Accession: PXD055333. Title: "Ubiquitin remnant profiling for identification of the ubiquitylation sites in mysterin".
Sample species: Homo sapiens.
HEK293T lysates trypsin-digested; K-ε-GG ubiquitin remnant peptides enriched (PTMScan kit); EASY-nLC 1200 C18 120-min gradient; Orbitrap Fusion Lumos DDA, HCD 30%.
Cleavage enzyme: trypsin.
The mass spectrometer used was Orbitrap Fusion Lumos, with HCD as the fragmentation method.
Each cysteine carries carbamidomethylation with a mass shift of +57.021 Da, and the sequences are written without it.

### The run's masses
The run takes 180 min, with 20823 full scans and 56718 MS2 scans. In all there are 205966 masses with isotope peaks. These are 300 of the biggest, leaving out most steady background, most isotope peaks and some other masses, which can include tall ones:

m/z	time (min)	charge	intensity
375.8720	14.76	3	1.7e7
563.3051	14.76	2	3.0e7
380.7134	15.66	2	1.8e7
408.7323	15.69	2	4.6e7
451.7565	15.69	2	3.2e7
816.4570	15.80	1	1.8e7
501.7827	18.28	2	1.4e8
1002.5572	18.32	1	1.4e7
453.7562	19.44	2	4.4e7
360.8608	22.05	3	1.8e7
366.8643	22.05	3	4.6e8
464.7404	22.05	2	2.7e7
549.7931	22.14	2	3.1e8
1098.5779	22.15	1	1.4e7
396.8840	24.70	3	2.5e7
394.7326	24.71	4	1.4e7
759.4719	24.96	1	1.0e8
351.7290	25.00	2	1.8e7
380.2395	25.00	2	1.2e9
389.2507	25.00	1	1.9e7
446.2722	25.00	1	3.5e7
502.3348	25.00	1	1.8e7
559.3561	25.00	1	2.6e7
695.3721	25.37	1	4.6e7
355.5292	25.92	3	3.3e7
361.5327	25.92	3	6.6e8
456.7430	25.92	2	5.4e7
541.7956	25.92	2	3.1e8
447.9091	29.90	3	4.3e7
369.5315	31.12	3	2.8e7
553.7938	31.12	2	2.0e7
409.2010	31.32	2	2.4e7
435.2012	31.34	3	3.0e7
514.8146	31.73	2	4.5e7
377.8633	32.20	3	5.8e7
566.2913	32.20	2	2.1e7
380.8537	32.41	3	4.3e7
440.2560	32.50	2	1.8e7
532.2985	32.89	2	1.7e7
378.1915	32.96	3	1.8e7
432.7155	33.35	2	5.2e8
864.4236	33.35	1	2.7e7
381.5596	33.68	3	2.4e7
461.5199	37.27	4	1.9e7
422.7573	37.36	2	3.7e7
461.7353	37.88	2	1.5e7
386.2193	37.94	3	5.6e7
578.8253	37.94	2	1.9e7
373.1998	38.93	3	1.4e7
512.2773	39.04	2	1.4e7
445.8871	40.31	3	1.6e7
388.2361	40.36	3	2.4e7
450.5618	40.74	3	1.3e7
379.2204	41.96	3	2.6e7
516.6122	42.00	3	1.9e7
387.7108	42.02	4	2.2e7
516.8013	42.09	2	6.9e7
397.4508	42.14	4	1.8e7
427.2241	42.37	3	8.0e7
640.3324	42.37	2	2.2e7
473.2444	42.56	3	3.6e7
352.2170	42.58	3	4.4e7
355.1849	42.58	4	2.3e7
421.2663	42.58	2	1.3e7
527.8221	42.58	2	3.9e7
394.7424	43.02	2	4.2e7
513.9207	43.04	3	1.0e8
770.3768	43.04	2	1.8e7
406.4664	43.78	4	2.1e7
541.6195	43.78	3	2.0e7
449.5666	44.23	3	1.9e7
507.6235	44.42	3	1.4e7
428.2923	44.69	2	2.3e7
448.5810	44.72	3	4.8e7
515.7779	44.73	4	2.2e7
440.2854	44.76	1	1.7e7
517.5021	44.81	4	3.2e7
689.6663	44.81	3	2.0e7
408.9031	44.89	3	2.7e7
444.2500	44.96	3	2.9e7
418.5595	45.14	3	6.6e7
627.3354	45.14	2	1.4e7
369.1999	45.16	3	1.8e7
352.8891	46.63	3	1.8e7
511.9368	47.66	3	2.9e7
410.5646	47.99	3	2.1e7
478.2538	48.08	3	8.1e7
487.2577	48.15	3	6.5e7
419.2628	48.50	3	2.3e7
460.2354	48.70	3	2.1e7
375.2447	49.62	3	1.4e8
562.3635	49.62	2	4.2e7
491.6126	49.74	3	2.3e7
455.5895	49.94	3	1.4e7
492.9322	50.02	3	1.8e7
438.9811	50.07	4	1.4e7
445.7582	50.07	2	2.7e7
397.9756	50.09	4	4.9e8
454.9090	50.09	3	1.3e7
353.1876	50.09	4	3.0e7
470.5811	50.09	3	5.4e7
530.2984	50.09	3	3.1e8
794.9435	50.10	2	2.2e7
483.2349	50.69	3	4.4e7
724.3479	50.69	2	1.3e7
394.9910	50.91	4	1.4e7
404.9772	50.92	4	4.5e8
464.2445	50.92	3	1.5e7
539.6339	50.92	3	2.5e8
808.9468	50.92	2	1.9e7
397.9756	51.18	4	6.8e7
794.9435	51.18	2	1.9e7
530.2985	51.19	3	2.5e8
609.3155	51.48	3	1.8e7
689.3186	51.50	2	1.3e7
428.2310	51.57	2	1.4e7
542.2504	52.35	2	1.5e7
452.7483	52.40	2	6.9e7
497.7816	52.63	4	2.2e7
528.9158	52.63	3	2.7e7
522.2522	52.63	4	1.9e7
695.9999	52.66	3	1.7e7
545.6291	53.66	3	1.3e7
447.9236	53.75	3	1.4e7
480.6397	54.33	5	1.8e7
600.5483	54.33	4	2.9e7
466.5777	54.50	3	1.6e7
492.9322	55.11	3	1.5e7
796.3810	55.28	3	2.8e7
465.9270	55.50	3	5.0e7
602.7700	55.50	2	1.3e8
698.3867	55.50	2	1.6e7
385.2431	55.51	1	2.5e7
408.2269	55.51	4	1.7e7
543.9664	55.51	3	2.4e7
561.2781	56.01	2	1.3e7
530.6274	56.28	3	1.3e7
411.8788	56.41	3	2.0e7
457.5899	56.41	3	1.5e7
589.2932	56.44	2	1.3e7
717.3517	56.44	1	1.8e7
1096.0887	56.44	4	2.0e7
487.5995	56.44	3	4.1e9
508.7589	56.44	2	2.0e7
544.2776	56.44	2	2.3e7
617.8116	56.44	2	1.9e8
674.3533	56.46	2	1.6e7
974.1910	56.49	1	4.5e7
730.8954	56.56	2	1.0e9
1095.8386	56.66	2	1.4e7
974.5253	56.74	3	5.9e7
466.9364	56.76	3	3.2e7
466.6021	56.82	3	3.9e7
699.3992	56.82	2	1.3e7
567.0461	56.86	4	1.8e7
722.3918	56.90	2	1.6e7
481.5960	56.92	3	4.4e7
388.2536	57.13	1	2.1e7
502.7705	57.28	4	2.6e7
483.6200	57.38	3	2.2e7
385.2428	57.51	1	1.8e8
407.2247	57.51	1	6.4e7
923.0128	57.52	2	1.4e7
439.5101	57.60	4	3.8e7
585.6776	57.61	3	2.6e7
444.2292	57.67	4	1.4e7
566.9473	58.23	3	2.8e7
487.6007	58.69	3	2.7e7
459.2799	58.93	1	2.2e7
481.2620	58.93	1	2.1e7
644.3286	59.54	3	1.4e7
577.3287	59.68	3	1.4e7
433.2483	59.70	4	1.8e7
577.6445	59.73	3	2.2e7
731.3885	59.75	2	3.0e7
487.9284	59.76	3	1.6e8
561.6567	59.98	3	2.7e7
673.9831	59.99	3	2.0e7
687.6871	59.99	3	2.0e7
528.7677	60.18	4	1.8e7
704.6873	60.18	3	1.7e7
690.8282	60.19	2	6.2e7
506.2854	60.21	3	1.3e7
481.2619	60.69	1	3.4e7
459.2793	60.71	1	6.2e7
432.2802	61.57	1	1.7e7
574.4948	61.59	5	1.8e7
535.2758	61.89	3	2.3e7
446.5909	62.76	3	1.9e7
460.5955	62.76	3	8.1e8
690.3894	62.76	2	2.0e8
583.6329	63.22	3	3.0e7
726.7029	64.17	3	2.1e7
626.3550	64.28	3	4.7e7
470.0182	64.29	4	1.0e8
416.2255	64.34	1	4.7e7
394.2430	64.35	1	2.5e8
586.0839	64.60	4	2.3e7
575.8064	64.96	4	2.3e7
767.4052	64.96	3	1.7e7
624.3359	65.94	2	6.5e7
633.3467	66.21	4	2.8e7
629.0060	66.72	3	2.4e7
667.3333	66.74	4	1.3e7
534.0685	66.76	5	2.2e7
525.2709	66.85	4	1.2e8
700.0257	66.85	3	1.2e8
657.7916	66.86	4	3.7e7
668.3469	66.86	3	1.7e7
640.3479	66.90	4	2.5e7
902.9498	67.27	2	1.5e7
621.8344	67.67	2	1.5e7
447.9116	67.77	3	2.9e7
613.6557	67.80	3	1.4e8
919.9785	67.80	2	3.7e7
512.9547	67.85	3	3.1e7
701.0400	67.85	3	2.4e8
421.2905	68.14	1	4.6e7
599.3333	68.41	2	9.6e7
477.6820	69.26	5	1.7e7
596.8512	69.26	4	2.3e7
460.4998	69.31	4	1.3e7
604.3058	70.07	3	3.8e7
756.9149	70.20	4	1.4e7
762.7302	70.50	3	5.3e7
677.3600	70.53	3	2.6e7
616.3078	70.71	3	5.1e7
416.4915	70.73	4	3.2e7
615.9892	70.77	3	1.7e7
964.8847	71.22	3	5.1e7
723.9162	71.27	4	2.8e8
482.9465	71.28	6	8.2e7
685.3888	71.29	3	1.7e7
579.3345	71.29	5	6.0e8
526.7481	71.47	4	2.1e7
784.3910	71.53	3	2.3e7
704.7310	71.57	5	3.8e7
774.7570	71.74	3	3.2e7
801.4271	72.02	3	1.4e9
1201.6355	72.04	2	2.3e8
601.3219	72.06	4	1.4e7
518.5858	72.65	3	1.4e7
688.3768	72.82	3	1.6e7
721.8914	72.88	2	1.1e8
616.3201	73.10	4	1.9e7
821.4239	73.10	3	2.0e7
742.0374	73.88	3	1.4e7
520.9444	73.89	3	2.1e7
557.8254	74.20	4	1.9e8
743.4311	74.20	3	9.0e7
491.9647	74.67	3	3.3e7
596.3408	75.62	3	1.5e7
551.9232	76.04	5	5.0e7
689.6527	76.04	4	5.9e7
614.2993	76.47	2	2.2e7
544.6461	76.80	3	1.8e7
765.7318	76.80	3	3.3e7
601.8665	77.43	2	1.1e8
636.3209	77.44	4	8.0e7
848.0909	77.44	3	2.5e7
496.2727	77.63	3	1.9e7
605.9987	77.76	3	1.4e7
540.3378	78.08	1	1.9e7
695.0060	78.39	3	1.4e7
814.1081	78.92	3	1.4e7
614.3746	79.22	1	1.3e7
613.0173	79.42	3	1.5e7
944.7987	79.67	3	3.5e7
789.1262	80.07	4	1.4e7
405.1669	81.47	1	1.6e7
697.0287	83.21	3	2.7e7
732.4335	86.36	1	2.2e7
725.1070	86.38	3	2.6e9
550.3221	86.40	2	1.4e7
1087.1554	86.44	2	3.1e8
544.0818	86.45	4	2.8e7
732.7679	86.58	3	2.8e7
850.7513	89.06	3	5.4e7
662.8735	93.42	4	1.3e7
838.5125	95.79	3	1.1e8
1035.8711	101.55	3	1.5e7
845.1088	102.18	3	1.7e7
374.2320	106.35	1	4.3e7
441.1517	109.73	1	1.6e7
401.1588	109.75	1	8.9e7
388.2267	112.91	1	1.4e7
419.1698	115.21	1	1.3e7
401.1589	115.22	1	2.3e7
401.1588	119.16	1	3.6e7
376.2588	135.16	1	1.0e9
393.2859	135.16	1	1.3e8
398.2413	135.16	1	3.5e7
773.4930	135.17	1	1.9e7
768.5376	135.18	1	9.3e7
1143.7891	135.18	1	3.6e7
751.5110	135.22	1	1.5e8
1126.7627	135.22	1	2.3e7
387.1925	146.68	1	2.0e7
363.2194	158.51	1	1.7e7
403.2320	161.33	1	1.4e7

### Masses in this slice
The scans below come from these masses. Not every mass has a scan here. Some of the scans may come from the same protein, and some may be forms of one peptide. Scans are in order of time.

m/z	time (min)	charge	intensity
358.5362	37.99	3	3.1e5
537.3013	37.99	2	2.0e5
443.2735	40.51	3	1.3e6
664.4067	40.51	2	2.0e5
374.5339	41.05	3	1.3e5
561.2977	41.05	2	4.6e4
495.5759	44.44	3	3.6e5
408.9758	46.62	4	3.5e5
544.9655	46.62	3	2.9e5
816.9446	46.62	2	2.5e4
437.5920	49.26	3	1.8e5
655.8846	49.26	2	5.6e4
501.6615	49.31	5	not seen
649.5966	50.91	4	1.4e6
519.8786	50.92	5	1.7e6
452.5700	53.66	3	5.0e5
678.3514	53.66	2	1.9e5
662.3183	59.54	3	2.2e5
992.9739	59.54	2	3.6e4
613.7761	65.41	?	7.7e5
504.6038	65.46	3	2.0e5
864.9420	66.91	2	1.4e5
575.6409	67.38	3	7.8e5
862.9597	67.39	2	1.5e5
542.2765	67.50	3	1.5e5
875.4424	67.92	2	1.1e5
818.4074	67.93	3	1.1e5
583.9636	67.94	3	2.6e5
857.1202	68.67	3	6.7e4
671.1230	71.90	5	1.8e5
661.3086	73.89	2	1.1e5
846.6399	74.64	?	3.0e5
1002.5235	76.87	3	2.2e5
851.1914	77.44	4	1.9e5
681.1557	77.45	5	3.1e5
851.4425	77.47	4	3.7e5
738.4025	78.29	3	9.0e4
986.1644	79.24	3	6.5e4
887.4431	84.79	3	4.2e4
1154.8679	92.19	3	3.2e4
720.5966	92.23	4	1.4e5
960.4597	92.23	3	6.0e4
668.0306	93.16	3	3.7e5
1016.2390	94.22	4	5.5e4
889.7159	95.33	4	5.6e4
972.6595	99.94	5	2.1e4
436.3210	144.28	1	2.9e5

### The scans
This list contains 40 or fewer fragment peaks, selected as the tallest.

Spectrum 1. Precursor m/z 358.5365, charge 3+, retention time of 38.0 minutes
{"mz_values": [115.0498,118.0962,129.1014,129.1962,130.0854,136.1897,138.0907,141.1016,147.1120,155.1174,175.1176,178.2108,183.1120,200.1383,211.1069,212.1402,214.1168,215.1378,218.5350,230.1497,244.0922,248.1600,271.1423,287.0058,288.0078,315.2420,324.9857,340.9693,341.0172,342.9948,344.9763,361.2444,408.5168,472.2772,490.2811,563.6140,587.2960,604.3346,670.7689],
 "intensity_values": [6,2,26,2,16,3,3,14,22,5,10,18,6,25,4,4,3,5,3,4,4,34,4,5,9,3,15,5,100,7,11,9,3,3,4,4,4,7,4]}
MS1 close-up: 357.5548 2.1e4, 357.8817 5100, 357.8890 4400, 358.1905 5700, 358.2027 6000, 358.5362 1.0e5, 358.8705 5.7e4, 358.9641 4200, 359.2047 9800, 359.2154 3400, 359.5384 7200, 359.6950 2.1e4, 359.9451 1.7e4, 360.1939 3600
Marked peaks: 147.1120 -> y1+, 248.1600 -> y2+, 361.2444 -> y3+, 490.2811 -> y4+, 604.3346 -> y5+, 129.1014 -> y1-H2O+, 130.0854 -> y1-NH3+, 230.1497 -> y2-H2O+, 472.2772 -> y4-H2O+, 587.2960 -> y5-NH3+, 211.1069 -> b2-NH3+, 200.1383 -> a2+
Top candidate: NLK[GG]NEITK (confidence 0.99)

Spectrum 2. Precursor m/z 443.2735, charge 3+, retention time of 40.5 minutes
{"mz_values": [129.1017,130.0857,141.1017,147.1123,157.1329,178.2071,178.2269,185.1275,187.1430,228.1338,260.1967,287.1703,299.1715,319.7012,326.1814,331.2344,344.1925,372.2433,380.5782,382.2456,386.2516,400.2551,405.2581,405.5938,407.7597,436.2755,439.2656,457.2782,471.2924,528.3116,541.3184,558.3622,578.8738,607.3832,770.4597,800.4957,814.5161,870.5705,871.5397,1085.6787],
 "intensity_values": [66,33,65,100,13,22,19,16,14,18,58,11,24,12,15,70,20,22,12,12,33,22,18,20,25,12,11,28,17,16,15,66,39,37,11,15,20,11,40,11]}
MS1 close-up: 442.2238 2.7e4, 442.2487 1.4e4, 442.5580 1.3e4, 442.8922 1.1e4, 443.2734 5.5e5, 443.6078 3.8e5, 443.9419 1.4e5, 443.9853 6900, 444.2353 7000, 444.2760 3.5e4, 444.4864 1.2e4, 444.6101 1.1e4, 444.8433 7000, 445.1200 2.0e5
Marked peaks: 147.1123 -> y1+, 558.3622 -> y5+, 800.4957 -> y6+, 299.1715 -> b3+, 528.3116 -> b5+, 770.4597 -> b6+, 129.1017 -> y1-H2O+, 130.0857 -> y1-NH3+, 471.2924 -> internal QLTK
Top candidate: GQLTKK[GG]KSPVK (confidence 0.85)

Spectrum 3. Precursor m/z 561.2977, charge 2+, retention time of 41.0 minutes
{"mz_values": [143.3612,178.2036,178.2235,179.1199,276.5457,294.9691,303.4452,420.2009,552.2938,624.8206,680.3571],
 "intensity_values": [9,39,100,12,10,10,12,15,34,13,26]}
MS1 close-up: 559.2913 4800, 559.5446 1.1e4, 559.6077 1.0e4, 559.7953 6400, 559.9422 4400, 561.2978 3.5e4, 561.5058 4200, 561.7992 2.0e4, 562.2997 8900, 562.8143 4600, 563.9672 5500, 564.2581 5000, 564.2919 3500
Marked peaks: 420.2009 -> y3+, 680.3571 -> y5+, 552.2938 -> prec-H2O++
Top candidate: QAK[GG]FIMNR (confidence 0.90)

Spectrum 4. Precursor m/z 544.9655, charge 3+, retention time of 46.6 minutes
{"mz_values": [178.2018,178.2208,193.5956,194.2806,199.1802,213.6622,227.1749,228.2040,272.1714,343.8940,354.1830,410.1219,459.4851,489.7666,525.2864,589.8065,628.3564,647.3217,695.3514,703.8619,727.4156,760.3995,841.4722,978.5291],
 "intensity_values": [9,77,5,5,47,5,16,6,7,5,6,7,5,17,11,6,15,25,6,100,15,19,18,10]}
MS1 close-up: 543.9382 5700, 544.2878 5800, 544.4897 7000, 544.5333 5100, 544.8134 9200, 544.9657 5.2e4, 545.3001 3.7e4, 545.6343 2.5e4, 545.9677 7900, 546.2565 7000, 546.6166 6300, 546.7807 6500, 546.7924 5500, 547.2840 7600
Marked peaks: 272.1714 -> y2+, 628.3564 -> y4+, 727.4156 -> y5+, 841.4722 -> y6+, 978.5291 -> y7+, 489.7666 -> y7++, 525.2864 -> y8++, 589.8065 -> y9++, 647.3217 -> y10++, 703.8619 -> y11++, 760.3995 -> y12++, 227.1749 -> b2+, 695.3514 -> y11-NH3++, 199.1802 -> a2+
Top candidate: IILDEAHNVK[GG]NPR (confidence 0.99)

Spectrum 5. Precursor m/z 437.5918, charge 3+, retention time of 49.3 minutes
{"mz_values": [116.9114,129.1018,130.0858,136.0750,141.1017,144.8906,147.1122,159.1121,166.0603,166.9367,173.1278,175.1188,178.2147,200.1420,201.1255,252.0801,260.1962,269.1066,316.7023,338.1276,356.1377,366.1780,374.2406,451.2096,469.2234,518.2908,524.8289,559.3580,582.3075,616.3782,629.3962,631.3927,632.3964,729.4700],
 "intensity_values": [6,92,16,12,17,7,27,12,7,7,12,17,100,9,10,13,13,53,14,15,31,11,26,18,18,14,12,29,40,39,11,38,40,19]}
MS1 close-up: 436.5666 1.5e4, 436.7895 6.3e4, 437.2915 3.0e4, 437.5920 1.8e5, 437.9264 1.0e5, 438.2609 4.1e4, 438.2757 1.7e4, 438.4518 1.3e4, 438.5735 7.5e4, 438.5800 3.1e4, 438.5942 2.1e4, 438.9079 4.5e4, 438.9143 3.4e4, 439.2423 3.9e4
Marked peaks: 147.1122 -> y1+, 260.1962 -> y2+, 374.2406 -> y3+, 616.3782 -> y4+, 269.1066 -> b2+, 356.1377 -> b3+, 469.2234 -> b4+, 582.3075 -> b5+, 129.1018 -> y1-H2O+, 130.0858 -> y1-NH3+, 338.1276 -> b3-H2O+, 451.2096 -> b4-H2O+
Top candidate: MHSLLIK[GG]NLK (confidence 0.99)

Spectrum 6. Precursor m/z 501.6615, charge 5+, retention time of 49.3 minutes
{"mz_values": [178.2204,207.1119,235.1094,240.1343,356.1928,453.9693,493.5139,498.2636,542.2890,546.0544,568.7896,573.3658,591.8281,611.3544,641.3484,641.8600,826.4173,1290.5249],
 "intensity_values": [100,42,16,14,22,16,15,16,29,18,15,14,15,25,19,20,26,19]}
Marked peaks: 826.4173 -> y6+, 542.2890 -> y9++, 591.8281 -> y10++, 641.3484 -> y11++, 235.1094 -> b2+, 207.1119 -> a2+, 498.2636 -> prec-NH3^5
Top candidate: SFLQPHSSNPQVVSAVSHQGK[GG]R (confidence 0.60)

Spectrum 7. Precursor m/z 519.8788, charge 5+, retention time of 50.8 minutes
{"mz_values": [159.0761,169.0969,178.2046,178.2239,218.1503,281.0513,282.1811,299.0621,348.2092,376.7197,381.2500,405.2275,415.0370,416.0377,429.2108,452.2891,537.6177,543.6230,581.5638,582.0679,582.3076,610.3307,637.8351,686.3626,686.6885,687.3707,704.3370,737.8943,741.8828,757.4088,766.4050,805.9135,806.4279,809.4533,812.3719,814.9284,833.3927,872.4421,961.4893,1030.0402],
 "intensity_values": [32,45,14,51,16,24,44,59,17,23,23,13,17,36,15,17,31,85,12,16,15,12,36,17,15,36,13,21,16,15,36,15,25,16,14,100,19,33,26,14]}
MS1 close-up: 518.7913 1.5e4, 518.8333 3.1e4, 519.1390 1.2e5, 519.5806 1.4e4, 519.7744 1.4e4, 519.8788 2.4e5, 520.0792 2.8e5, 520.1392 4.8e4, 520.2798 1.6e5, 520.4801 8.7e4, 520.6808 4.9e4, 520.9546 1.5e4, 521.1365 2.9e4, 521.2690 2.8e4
Marked peaks: 218.1503 -> y2+, 833.3927 -> y7+, 961.4893 -> y8+, 637.8351 -> y11++, 687.3707 -> y12++, 737.8943 -> y13++, 766.4050 -> y14++, 814.9284 -> y15++, 543.6230 -> y15+++, 872.4421 -> y16++, 686.3626 -> y18+++, 159.0761 -> b2+, 757.4088 -> y14-H2O++, 806.4279 -> y15-NH3++, 169.0969 -> internal PA, 282.1811 -> internal PAL, 381.2500 -> internal PALV, 429.2108 -> internal AK[GG]D, 452.2891 -> internal PALVA
Top candidate: ASPALVAK[GG]DPGTVANKKEEEDLAK (confidence 0.99)

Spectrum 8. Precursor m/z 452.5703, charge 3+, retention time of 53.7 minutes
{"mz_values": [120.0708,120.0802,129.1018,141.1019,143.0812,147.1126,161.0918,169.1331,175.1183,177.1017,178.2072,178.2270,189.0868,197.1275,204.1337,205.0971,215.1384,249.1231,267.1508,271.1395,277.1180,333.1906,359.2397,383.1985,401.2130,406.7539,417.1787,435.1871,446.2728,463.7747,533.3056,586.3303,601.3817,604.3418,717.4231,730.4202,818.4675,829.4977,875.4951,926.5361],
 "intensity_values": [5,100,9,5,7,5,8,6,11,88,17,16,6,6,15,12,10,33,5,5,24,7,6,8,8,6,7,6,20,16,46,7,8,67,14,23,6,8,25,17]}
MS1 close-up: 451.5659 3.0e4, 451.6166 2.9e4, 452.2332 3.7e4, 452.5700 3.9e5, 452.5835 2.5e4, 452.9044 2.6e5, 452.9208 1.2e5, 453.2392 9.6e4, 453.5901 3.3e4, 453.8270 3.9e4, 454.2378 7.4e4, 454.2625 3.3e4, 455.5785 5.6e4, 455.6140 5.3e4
Marked peaks: 147.1126 -> y1+, 204.1337 -> y2+, 446.2728 -> y3+, 533.3056 -> y4+, 267.1508 -> y4++, 604.3418 -> y5+, 717.4231 -> y6+, 818.4675 -> y7+, 875.4951 -> y8+, 205.0971 -> b2+, 129.1018 -> y1-H2O+, 586.3303 -> y5-H2O+, 177.1017 -> a2+, 197.1275 -> internal TI-H2O, 215.1384 -> internal TI, 249.1231 -> internal FE-CO, 277.1180 -> internal FE, 401.2130 -> internal ASK[GG], 435.1871 -> internal FEGT, 120.0802 -> imm(F)
Top candidate: GFFEGTIASK[GG]GK (confidence 0.99)

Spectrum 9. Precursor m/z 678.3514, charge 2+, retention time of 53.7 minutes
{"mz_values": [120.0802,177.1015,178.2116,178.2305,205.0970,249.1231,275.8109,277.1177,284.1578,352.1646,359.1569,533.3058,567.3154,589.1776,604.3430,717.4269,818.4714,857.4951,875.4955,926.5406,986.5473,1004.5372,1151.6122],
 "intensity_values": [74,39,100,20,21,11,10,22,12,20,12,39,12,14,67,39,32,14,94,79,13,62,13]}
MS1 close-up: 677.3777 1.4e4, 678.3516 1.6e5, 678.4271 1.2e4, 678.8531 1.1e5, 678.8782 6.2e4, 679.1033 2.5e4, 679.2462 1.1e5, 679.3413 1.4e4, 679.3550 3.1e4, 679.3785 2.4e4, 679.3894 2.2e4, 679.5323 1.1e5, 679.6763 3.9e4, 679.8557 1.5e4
The same neutral mass as scan 8, at another charge and at about the same time. Shared peaks include scan 8's b2+, y4+, y5+, y6+, y7+ and y8+.
Marked peaks: 533.3058 -> y4+, 604.3430 -> y5+, 717.4269 -> y6+, 818.4714 -> y7+, 875.4955 -> y8+, 1004.5372 -> y9+, 1151.6122 -> y10+, 205.0970 -> b2+, 352.1646 -> b3+, 857.4951 -> y8-H2O+, 177.1015 -> a2+, 249.1231 -> internal FE-CO, 277.1177 -> internal FE, 120.0802 -> imm(F)
Top candidate: GFFEGTIASK[GG]GK (confidence 0.85); else GFFEGTIASKGK[GG] (confidence 0.10)

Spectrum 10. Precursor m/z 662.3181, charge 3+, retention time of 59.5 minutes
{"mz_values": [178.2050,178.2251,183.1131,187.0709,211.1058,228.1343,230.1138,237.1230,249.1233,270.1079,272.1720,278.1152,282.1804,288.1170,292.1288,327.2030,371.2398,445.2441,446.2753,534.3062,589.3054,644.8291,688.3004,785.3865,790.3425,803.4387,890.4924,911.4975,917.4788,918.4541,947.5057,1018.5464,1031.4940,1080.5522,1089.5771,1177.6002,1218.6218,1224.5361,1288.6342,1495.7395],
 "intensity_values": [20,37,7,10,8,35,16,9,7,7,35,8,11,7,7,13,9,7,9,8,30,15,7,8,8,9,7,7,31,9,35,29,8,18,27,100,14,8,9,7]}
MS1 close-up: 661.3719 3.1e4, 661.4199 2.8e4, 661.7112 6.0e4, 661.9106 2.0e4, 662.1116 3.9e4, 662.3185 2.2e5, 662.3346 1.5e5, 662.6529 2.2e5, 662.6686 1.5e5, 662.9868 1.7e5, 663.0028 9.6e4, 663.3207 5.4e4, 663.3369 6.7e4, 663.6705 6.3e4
Marked peaks: 446.2753 -> y3+, 803.4387 -> y5+, 917.4788 -> y6+, 1080.5522 -> y7+, 1177.6002 -> y8+, 589.3054 -> y8++, 785.3865 -> y11++, 187.0709 -> b2+, 288.1170 -> b3+, 1288.6342 -> y9-NH3+, 644.8291 -> y9-NH3++, 270.1079 -> b3-H2O+, 790.3425 -> b7-H2O+
Top candidate: ADTQTYQPYNK[GG]DWIK (confidence 0.98)

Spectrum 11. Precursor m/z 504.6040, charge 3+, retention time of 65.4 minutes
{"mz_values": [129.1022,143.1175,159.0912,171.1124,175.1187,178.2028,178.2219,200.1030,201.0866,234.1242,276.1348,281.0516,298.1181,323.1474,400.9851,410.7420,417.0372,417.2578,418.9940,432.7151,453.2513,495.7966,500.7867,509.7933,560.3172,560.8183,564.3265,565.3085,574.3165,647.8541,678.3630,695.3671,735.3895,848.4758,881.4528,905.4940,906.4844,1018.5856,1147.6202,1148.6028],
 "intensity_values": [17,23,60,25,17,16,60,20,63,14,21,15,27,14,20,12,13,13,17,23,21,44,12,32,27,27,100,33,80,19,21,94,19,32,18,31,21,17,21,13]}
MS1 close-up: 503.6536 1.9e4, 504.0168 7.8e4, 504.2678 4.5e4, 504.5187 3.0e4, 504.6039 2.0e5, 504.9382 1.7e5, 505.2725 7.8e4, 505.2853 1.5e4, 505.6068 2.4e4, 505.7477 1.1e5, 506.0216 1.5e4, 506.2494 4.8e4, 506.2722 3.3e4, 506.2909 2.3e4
Marked peaks: 323.1474 -> b4+, 678.3630 -> b6+, 735.3895 -> b7+, 848.4758 -> b8+, 905.4940 -> b9+, 453.2513 -> b9++, 1018.5856 -> b10+, 509.7933 -> b10++, 1147.6202 -> b11+, 574.3165 -> b11++, 647.8541 -> b12++, 200.1030 -> y2-H2O+, 201.0866 -> y2-NH3+, 500.7867 -> b10-H2O++, 565.3085 -> b11-H2O++
Top candidate: AGGHK[GG]LGLGLEFQA (confidence 0.99)

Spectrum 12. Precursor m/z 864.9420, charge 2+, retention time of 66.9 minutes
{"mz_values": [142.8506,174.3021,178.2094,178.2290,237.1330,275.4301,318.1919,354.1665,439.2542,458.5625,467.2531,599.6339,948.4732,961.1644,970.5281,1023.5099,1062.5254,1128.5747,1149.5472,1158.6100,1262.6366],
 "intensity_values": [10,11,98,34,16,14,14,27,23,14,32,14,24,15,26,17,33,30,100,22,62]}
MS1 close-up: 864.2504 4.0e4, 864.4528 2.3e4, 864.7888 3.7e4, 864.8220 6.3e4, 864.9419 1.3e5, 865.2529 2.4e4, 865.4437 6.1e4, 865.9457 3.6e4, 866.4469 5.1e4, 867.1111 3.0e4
Marked peaks: 948.4732 -> y7+, 1062.5254 -> y8+, 1149.5472 -> y9+, 1262.6366 -> y10+, 354.1665 -> b3+, 467.2531 -> b4+, 439.2542 -> a4+
Top candidate: [Gln->pyro-Glu]-QELILSNSEDK[GG]SIR (confidence 0.90)

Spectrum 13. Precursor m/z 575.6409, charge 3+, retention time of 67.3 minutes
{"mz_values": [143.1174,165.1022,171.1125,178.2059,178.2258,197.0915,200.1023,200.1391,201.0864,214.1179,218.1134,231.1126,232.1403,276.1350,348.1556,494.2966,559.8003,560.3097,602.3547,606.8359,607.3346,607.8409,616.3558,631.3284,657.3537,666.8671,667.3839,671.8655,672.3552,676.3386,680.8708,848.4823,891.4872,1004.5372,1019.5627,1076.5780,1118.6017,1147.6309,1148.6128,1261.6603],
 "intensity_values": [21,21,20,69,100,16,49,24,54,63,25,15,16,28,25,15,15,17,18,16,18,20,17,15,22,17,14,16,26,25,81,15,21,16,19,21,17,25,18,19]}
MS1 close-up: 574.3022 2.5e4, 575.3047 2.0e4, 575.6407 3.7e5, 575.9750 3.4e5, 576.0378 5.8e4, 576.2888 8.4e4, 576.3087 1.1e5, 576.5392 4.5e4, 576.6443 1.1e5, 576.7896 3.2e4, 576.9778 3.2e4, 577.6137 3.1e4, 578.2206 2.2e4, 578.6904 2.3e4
Against scan 11, this peptide measures about 213.11 Da heavier. Shifted by that mass, divided by the ion's charge: that scan's b6+ to 891.4872 (b9+ here), b9+ to 1118.6017 (b12+ here), b9++ to 559.8003 (b12++ here), b10++ to 616.3558 (b13++ here), b11++ to 680.8708 (b14++ here).
Marked peaks: 218.1134 -> y2+, 606.8359 -> y11++, 214.1179 -> b2+, 891.4872 -> b9+, 1118.6017 -> b12+, 559.8003 -> b12++, 616.3558 -> b13++, 680.8708 -> b14++, 200.1023 -> y2-H2O+, 201.0864 -> y2-NH3+, 348.1556 -> y3-NH3+, 197.0915 -> b2-NH3+, 607.3346 -> b13-H2O++, 607.8409 -> b13-NH3++, 671.8655 -> b14-H2O++, 672.3552 -> b14-NH3++, 143.1174 -> internal LG-CO, 171.1125 -> internal LG, 276.1350 -> internal FQ
Top candidate: NVNAGGHKLGLGLEFQA (confidence 0.90)

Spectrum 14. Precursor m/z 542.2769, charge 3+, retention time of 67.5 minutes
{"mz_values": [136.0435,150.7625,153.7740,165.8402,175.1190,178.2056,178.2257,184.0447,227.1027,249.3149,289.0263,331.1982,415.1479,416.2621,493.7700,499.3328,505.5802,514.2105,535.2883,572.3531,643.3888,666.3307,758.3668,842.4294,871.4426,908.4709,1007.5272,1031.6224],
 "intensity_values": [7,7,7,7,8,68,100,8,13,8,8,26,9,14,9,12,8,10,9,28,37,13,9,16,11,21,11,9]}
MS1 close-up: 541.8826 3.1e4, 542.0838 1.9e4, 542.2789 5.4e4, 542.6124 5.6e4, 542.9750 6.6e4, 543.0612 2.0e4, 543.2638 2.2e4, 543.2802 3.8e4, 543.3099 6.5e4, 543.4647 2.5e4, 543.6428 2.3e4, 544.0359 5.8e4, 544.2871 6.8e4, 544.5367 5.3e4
Marked peaks: 331.1982 -> y3+, 535.2883 -> y5+, 666.3307 -> y6+, 908.4709 -> y7+, 1007.5272 -> y8+
Top candidate: ASMTNLVK[GG]MGFPSK (confidence 0.90)

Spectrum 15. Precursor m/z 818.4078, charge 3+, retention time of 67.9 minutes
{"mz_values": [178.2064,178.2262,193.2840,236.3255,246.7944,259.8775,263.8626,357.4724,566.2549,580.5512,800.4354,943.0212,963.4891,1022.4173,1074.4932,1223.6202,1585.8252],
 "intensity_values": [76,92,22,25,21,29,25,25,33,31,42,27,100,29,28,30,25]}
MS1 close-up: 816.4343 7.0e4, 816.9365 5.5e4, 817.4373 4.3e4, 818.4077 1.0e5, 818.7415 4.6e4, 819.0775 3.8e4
Marked peaks: 800.4354 -> y7+, 963.4891 -> y8+, 1223.6202 -> y10+, 1074.4932 -> b9+, 566.2549 -> b10++
Top candidate: VK[GG]SGAWDESGVFIYTTSNHIK (confidence 0.90)

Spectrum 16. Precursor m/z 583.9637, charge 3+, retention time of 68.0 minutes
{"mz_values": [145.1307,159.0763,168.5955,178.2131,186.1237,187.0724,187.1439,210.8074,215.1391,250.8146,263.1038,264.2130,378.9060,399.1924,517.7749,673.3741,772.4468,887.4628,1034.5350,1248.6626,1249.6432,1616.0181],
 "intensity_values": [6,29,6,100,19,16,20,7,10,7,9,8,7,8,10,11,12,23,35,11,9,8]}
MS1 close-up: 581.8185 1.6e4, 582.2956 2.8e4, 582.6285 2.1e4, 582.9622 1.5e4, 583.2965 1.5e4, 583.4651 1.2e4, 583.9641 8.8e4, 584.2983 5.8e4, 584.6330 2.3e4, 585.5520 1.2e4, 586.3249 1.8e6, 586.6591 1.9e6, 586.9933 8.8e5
Marked peaks: 673.3741 -> y4+, 772.4468 -> y5+, 887.4628 -> y6+, 1034.5350 -> y7+, 517.7749 -> y7++, 1248.6626 -> y9+, 187.0724 -> b2+, 159.0763 -> a2+
Top candidate: DADSITLFDVQQK[GG]R (confidence 0.90)

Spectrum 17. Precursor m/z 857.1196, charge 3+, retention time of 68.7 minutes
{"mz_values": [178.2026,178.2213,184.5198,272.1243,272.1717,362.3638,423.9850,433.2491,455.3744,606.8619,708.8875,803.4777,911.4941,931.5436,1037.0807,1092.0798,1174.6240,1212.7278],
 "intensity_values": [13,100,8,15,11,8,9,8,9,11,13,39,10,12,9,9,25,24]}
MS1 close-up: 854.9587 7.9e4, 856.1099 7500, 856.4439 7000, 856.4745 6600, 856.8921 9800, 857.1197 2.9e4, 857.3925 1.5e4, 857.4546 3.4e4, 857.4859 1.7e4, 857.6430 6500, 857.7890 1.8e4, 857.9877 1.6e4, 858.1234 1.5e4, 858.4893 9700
Marked peaks: 433.2491 -> y4+, 1212.7278 -> y10+, 606.8619 -> y10++, 272.1243 -> b3+
Top candidate: VGDVQGQESESQLPTK[GG]IILTGQK (confidence 0.45); else VGDVQGQESESQLPTKIILTGQK[GG] (confidence 0.15)

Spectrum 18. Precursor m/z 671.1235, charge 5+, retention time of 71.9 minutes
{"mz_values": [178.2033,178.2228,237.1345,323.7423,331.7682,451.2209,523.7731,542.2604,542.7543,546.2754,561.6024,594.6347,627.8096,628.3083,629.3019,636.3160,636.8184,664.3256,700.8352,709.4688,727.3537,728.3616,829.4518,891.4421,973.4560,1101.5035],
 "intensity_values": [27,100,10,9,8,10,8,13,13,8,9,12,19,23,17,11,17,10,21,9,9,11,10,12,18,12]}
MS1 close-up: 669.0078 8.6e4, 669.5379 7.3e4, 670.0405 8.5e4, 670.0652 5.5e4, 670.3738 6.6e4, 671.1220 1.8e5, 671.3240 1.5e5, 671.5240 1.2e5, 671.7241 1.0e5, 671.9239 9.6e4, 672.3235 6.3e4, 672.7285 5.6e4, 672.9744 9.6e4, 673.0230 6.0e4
Marked peaks: 542.2604 -> y4+, 629.3019 -> y5+, 728.3616 -> y6+, 973.4560 -> y8+, 1101.5035 -> y9+, 636.3160 -> y11++, 700.8352 -> y12++, 237.1345 -> b2+, 546.2754 -> b9++, 627.8096 -> b10++, 451.2209 -> b11+++, 542.7543 -> y9-NH3++, 664.3256 -> b5-NH3+, 628.3083 -> b10++ 13C, 636.8184 -> y11++ 13C
Top candidate: HVMAK[GG]HSSVYPTQEELEAVQNMVSHTER (confidence 0.90)

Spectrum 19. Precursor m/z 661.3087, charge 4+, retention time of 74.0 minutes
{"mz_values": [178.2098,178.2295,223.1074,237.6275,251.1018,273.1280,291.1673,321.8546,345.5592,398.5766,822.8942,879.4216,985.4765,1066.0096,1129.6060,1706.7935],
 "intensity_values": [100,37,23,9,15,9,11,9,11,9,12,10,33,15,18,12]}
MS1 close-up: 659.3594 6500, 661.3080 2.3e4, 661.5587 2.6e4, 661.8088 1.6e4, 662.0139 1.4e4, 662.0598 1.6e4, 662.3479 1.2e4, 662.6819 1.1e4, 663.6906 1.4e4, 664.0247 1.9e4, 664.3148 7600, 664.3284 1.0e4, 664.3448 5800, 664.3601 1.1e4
Marked peaks: 291.1673 -> y3+, 822.8942 -> y13++, 985.4765 -> y16++, 251.1018 -> b2+, 223.1074 -> a2+
Top candidate: YSYVCPDLVK[GG]EFNKYDTDGSK (confidence 0.50); else YSYVCPDLVKEFNK[GG]YDTDGSK (confidence 0.35)

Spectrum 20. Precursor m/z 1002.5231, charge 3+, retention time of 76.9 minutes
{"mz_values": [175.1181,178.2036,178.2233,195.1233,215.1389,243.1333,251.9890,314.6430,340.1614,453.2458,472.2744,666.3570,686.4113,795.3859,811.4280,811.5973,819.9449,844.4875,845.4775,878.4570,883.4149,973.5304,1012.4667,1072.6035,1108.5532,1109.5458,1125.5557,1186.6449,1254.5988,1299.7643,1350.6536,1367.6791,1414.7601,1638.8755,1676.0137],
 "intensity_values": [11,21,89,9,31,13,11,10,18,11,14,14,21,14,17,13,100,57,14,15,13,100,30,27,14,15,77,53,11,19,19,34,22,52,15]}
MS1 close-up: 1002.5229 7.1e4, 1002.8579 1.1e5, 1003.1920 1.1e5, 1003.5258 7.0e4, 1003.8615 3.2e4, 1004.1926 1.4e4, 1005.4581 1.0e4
Marked peaks: 175.1181 -> y1+, 686.4113 -> y6+, 844.4875 -> y8+, 973.5304 -> y9+, 1072.6035 -> y10+, 1186.6449 -> y11+, 1638.8755 -> y16+, 819.9449 -> y16++, 243.1333 -> b2+, 1125.5557 -> b9+, 1254.5988 -> b10+, 1367.6791 -> b11+, 811.4280 -> y16-NH3++, 1350.6536 -> b11-NH3+, 215.1389 -> a2+, 340.1614 -> internal PGAN, 453.2458 -> internal PGANL
Top candidate: EIPTNK[GG]QEAEIPGANLNVEGTSTPLLR (confidence 0.90)

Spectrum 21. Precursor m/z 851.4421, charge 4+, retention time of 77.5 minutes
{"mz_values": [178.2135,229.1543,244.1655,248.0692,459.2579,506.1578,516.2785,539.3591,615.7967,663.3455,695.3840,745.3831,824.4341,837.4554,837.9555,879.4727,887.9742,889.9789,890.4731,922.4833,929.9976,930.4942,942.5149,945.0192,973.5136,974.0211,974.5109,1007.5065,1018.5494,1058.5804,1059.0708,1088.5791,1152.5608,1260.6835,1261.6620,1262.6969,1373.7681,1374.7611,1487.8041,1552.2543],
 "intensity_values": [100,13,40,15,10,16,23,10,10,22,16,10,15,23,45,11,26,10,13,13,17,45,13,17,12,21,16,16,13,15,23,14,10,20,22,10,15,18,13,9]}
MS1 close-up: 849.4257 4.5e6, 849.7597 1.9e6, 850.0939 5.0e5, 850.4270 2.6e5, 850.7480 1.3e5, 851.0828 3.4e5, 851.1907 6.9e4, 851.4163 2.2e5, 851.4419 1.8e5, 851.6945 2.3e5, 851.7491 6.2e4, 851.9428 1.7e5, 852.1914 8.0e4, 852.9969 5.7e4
Marked peaks: 244.1655 -> y2+, 539.3591 -> y5+, 837.4554 -> y15++, 887.9742 -> y16++, 1058.5804 -> y19++, 879.4727 -> y16-NH3++, 837.9555 -> y15++ 13C
Top candidate: GNPK[GG]QVQEYQDLLTPVLHHTTEGYPVVPK selected as M+1 (confidence 0.55)

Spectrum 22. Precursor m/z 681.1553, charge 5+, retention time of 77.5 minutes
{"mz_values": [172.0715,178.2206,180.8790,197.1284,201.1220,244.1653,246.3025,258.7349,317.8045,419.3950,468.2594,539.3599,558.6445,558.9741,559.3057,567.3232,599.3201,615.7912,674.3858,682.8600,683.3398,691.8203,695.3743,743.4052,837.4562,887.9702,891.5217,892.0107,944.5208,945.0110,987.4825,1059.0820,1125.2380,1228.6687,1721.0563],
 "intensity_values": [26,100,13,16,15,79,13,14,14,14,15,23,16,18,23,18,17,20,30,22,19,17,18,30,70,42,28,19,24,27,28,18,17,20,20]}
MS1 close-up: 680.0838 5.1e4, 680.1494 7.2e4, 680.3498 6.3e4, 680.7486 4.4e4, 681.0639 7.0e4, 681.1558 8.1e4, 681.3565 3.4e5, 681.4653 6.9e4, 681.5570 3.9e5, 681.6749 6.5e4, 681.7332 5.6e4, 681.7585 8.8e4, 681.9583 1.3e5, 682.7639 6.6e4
Marked peaks: 244.1653 -> y2+, 539.3599 -> y5+, 682.8600 -> y12++, 837.4562 -> y15++, 558.6445 -> y15+++, 887.9702 -> y16++, 944.5208 -> y17++, 172.0715 -> b2+, 987.4825 -> b25+++, 468.2594 -> internal PK[GG]Q, 567.3232 -> internal PK[GG]QV, 558.9741 -> y15+++ 13C, 559.3057 -> y15+++ 13C2
Top candidate: GNPK[GG]QVQEYQDLLTPVLHHTTEGYPVVPK (confidence 0.90)

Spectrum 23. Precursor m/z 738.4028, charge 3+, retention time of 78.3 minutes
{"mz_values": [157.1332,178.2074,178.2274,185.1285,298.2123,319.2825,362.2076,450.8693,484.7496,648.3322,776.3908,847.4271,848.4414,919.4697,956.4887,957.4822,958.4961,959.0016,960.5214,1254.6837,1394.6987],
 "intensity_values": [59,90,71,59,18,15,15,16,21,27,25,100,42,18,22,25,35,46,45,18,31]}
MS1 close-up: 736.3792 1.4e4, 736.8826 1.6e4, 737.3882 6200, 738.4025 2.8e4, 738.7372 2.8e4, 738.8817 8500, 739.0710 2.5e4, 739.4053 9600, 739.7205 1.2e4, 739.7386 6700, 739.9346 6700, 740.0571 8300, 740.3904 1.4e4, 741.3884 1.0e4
Marked peaks: none
Top candidate: no confident match

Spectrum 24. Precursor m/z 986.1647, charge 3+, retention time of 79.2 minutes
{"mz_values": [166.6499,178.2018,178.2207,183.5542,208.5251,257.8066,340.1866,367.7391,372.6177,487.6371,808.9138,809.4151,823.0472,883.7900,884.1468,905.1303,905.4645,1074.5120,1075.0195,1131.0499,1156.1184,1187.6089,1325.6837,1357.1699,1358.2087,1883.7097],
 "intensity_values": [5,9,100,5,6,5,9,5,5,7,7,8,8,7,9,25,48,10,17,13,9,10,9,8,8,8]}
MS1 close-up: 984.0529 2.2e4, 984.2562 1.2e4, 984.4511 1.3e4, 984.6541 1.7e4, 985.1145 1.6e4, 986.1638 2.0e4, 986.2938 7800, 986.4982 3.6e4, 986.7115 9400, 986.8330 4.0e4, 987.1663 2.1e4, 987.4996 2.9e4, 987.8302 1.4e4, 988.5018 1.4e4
Marked peaks: 1187.6089 -> y11+, 808.9138 -> y16++, 1074.5120 -> y19++, 1131.0499 -> y20++, 1357.1699 -> y24++, 905.1303 -> y24+++, 809.4151 -> y16++ 13C, 905.4645 -> y24+++ 13C, 1075.0195 -> y19++ 13C
Top candidate: GWPLELLCEK[GG]SIGTANRPM[Oxidation]GAGEALR (confidence 0.60)

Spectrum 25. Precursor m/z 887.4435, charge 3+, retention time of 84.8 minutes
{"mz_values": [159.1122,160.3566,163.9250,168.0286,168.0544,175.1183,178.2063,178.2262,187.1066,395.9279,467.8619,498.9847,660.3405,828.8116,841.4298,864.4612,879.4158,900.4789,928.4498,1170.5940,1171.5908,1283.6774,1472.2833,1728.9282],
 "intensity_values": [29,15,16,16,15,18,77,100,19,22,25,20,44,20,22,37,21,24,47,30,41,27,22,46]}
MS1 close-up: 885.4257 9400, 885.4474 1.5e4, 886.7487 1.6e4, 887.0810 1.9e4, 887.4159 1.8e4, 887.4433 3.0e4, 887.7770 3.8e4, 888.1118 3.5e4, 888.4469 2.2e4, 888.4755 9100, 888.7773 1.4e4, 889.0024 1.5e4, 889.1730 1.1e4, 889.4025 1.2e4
Marked peaks: 175.1183 -> y1+, 841.4298 -> y6+, 928.4498 -> y7+, 1170.5940 -> y8+, 1283.6774 -> y9+, 864.4612 -> y13++, 187.1066 -> b2+, 159.1122 -> a2+, 1171.5908 -> y8+ 13C
Top candidate: SVMNTAGNSAPSLFLK[GG]SNFEYLR (confidence 0.90)

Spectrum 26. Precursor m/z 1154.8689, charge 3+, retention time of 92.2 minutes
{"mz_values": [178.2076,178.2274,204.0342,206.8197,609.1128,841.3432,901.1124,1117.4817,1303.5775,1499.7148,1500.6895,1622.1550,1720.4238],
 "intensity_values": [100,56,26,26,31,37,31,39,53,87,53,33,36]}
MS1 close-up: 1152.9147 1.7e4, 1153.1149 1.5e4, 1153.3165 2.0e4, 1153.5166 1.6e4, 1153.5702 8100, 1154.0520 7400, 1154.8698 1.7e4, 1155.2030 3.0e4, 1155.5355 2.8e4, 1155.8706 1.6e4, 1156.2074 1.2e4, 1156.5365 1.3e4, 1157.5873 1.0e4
Marked peaks: 841.3432 -> y7+, 1117.4817 -> y9+, 1303.5775 -> y10+, 1499.7148 -> y12+
Top candidate: FNQTYQLAHGTAEEK[GG]MPVWYIMDEFGSR (confidence 0.60)

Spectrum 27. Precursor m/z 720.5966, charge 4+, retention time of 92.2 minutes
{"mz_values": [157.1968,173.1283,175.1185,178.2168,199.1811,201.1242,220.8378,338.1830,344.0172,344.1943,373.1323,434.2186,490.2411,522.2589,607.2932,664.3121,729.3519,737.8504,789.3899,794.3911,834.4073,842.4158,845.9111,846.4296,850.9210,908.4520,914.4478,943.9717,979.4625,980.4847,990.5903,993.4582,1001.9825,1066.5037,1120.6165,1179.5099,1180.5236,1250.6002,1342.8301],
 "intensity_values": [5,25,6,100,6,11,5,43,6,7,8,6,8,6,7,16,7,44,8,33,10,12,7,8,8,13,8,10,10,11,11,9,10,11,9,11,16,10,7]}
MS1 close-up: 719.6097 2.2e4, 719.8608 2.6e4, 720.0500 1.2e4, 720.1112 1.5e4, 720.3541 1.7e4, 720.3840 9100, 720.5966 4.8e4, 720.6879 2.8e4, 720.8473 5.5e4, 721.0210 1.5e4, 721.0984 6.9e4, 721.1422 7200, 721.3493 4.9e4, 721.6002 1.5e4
Marked peaks: 175.1185 -> y1+, 338.1830 -> y2+, 842.4158 -> y5+, 979.4625 -> y6+, 490.2411 -> y6++, 1066.5037 -> y7+, 607.2932 -> y8++, 664.3121 -> y9++, 737.8504 -> y10++, 794.3911 -> y11++, 850.9210 -> y12++, 908.4520 -> y13++, 943.9717 -> y14++, 993.4582 -> b9+, 1179.5099 -> b11+, 1250.6002 -> y20-H2O++, 344.1943 -> b3-H2O+, 789.3899 -> b7-H2O+, 373.1323 -> internal ADAD
Top candidate: FTLTQSEADADILFNFSHFK[GG]DYR (confidence 0.99)

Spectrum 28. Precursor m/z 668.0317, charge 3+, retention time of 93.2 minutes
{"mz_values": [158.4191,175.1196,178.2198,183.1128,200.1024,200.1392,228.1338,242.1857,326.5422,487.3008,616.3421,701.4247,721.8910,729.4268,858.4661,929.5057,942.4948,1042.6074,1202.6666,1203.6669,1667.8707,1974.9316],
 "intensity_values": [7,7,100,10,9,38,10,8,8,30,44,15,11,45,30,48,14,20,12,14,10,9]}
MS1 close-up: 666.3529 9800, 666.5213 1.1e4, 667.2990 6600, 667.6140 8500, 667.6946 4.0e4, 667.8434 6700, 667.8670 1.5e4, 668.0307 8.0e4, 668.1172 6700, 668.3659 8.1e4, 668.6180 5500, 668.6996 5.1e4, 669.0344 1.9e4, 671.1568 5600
Marked peaks: 175.1196 -> y1+, 487.3008 -> y4+, 616.3421 -> y5+, 729.4268 -> y6+, 858.4661 -> y7+, 929.5057 -> y8+, 942.4948 -> b8-H2O+
Top candidate: ESTK[GG]ISSLLAELEAIQR (confidence 0.90)

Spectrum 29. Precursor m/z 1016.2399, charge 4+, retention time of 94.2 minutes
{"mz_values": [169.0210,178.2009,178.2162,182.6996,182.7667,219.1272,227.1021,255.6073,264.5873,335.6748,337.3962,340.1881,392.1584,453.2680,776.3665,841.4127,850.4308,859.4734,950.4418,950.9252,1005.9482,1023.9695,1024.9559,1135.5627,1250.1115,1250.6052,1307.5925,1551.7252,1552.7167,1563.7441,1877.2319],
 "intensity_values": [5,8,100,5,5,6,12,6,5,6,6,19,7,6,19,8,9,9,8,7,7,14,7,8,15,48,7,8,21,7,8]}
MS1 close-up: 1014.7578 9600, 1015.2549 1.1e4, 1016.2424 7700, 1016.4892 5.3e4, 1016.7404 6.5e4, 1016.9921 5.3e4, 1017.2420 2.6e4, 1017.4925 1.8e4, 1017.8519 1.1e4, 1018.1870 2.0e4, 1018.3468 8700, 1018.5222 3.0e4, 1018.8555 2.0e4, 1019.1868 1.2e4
Marked peaks: none
Top candidate: no reliable match

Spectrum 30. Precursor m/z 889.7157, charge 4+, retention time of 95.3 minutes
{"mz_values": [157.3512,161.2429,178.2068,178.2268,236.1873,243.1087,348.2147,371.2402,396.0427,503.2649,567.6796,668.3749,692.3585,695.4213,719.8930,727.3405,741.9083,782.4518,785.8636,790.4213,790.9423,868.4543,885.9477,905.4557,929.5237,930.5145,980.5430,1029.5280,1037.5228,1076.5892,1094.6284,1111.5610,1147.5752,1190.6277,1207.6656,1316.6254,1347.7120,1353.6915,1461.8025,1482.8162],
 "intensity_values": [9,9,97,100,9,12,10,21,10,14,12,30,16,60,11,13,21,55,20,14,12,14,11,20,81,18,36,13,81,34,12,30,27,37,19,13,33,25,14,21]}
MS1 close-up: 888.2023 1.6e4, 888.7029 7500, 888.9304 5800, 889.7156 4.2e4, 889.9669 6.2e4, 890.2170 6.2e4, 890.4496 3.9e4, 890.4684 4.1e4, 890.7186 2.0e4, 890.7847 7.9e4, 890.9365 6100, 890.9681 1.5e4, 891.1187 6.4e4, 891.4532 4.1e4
Marked peaks: 790.4213 -> y7+, 905.4557 -> y8+, 1147.5752 -> y9+, 1347.7120 -> y11+, 1037.5228 -> y17++, 980.5430 -> b9+, 1207.6656 -> b11+, 668.3749 -> b12++, 1482.8162 -> b13+, 741.9083 -> b13++, 1076.5892 -> b10-NH3+, 503.2649 -> internal LNQF, 727.3405 -> internal PCENLL
Top candidate: LSQERPGVLLNQFPCENLLTVK[GG]DCLASIAR (confidence 0.90)

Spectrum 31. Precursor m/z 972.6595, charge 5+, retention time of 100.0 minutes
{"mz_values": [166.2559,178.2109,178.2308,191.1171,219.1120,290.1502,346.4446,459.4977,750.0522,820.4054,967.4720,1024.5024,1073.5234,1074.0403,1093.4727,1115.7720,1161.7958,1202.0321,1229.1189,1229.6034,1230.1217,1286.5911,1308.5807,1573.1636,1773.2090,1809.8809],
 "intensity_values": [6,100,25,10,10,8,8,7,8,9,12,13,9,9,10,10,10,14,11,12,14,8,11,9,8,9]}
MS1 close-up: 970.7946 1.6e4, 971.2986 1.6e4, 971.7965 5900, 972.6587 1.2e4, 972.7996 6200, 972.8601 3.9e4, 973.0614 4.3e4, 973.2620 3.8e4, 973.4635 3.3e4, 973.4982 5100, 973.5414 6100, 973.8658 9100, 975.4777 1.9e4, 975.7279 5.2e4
Marked peaks: 967.4720 -> y14++, 1073.5234 -> y16++, 1229.1189 -> y19++, 219.1120 -> b2+, 290.1502 -> b3+, 1202.0321 -> b20++, 191.1171 -> a2+
Top candidate: AFALNDLDDYEKHFTVMNYDPDVVLK[GG]QVHCEEFIPEFEK (confidence 0.50); else AFALNDLDDYEKHFTVMNYDPDVVLKQVHCEEFIPEFEK[GG] (confidence 0.05)

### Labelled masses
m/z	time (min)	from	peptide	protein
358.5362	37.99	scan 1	NLK[GG]NEITK	COPA
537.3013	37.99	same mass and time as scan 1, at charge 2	NLK[GG]NEITK	COPA
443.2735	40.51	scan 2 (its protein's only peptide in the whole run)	GQLTKK[GG]KSPVK	PROCA1 (rests on one peptide)
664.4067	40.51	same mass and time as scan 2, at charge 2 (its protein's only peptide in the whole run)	GQLTKK[GG]KSPVK	PROCA1 (rests on one peptide)
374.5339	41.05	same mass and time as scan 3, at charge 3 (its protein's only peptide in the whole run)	QAK[GG]FIMNR	RSL24D1 (rests on one peptide)
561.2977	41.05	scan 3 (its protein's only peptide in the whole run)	QAK[GG]FIMNR	RSL24D1 (rests on one peptide)
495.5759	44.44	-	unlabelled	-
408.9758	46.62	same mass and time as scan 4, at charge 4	IILDEAHNVK[GG]NPR	TTF2
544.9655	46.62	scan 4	IILDEAHNVK[GG]NPR	TTF2
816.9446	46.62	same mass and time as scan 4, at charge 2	IILDEAHNVK[GG]NPR	TTF2
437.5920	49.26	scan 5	MHSLLIK[GG]NLK	COPA
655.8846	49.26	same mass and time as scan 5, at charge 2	MHSLLIK[GG]NLK	COPA
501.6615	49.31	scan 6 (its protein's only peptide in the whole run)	SFLQPHSSNPQVVSAVSHQGK[GG]R (uncertain)	POLH, if the peptide is right (rests on one peptide)
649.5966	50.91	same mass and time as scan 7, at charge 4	ASPALVAK[GG]DPGTVANKKEEEDLAK	STAM
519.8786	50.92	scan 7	ASPALVAK[GG]DPGTVANKKEEEDLAK	STAM
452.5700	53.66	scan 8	GFFEGTIASK[GG]GK	COPA
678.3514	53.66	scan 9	GFFEGTIASK[GG]GK (site uncertain)	COPA
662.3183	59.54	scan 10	ADTQTYQPYNK[GG]DWIK	ERH
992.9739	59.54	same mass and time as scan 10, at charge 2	ADTQTYQPYNK[GG]DWIK	ERH
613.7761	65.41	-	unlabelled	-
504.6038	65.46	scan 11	AGGHK[GG]LGLGLEFQA	VDAC1
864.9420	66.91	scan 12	[Gln->pyro-Glu]-QELILSNSEDK[GG]SIR	COPA
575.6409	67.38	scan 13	NVNAGGHKLGLGLEFQA	VDAC1
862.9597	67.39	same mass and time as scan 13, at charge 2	NVNAGGHKLGLGLEFQA	VDAC1
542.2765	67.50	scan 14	ASMTNLVK[GG]MGFPSK	XPO5
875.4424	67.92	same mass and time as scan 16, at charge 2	DADSITLFDVQQK[GG]R	COPA
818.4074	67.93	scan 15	VK[GG]SGAWDESGVFIYTTSNHIK	COPA
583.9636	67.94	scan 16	DADSITLFDVQQK[GG]R	COPA
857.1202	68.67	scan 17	VGDVQGQESESQLPTK[GG]IILTGQK (only a guess)	VCPIP1, if the peptide is right
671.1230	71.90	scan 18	HVMAK[GG]HSSVYPTQEELEAVQNMVSHTER	ILF3
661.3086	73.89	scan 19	YSYVCPDLVK[GG]EFNKYDTDGSK (site uncertain)	ACTR3
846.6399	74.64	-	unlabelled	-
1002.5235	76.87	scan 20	EIPTNK[GG]QEAEIPGANLNVEGTSTPLLR	TTF2
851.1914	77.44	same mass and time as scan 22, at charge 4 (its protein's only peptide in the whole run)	GNPK[GG]QVQEYQDLLTPVLHHTTEGYPVVPK	PHKB (rests on one peptide)
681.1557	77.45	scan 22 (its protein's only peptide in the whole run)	GNPK[GG]QVQEYQDLLTPVLHHTTEGYPVVPK	PHKB (rests on one peptide)
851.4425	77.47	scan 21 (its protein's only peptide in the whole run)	GNPK[GG]QVQEYQDLLTPVLHHTTEGYPVVPK selected as M+1 (uncertain)	PHKB, if the peptide is right (rests on one peptide)
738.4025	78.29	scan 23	unlabelled	-
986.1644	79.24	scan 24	GWPLELLCEK[GG]SIGTANRPM[Oxidation]GAGEALR (uncertain)	ILF3, if the peptide is right
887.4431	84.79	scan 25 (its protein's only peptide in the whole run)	SVMNTAGNSAPSLFLK[GG]SNFEYLR	CNOT10 (rests on one peptide)
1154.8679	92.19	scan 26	FNQTYQLAHGTAEEK[GG]MPVWYIMDEFGSR (uncertain)	TTLL12, if the peptide is right
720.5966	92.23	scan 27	FTLTQSEADADILFNFSHFK[GG]DYR	TTLL12
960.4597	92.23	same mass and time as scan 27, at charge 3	FTLTQSEADADILFNFSHFK[GG]DYR	TTLL12
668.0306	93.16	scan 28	ESTK[GG]ISSLLAELEAIQR	TTF2
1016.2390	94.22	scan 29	unlabelled	-
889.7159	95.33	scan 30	LSQERPGVLLNQFPCENLLTVK[GG]DCLASIAR	TTLL12
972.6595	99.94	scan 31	AFALNDLDDYEKHFTVMNYDPDVVLK[GG]QVHCEEFIPEFEK (uncertain)	TTLL12, if the peptide is right
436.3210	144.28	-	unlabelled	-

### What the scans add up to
- Scans 1, 5, 8, 9, 12, 15 and 16: 6 peptides of Coatomer subunit alpha (COPA, P53621). These scans cover residues 261-274, 432-446, 468-481, 530-550 and 816-827 of its 1224 residues.
- Scans 4, 20 and 28: 3 peptides of Transcription termination factor 2 (TTF2, Q9UNY4). These scans cover residues 702-728, 734-746 and 989-1005 of its 1162 residues.
- Scans 11 and 13: 2 peptides of Non-selective voltage-gated ion channel VDAC1 (VDAC1, P21796). These scans cover residues 267-283 of its 283 residues.
- Scans 27 and 30: 2 peptides of Tubulin--tyrosine ligase-like protein 12 (TTLL12, Q14166). These scans cover residues 323-345 and 347-376 of its 644 residues. Scans 26 and 31 may belong here too.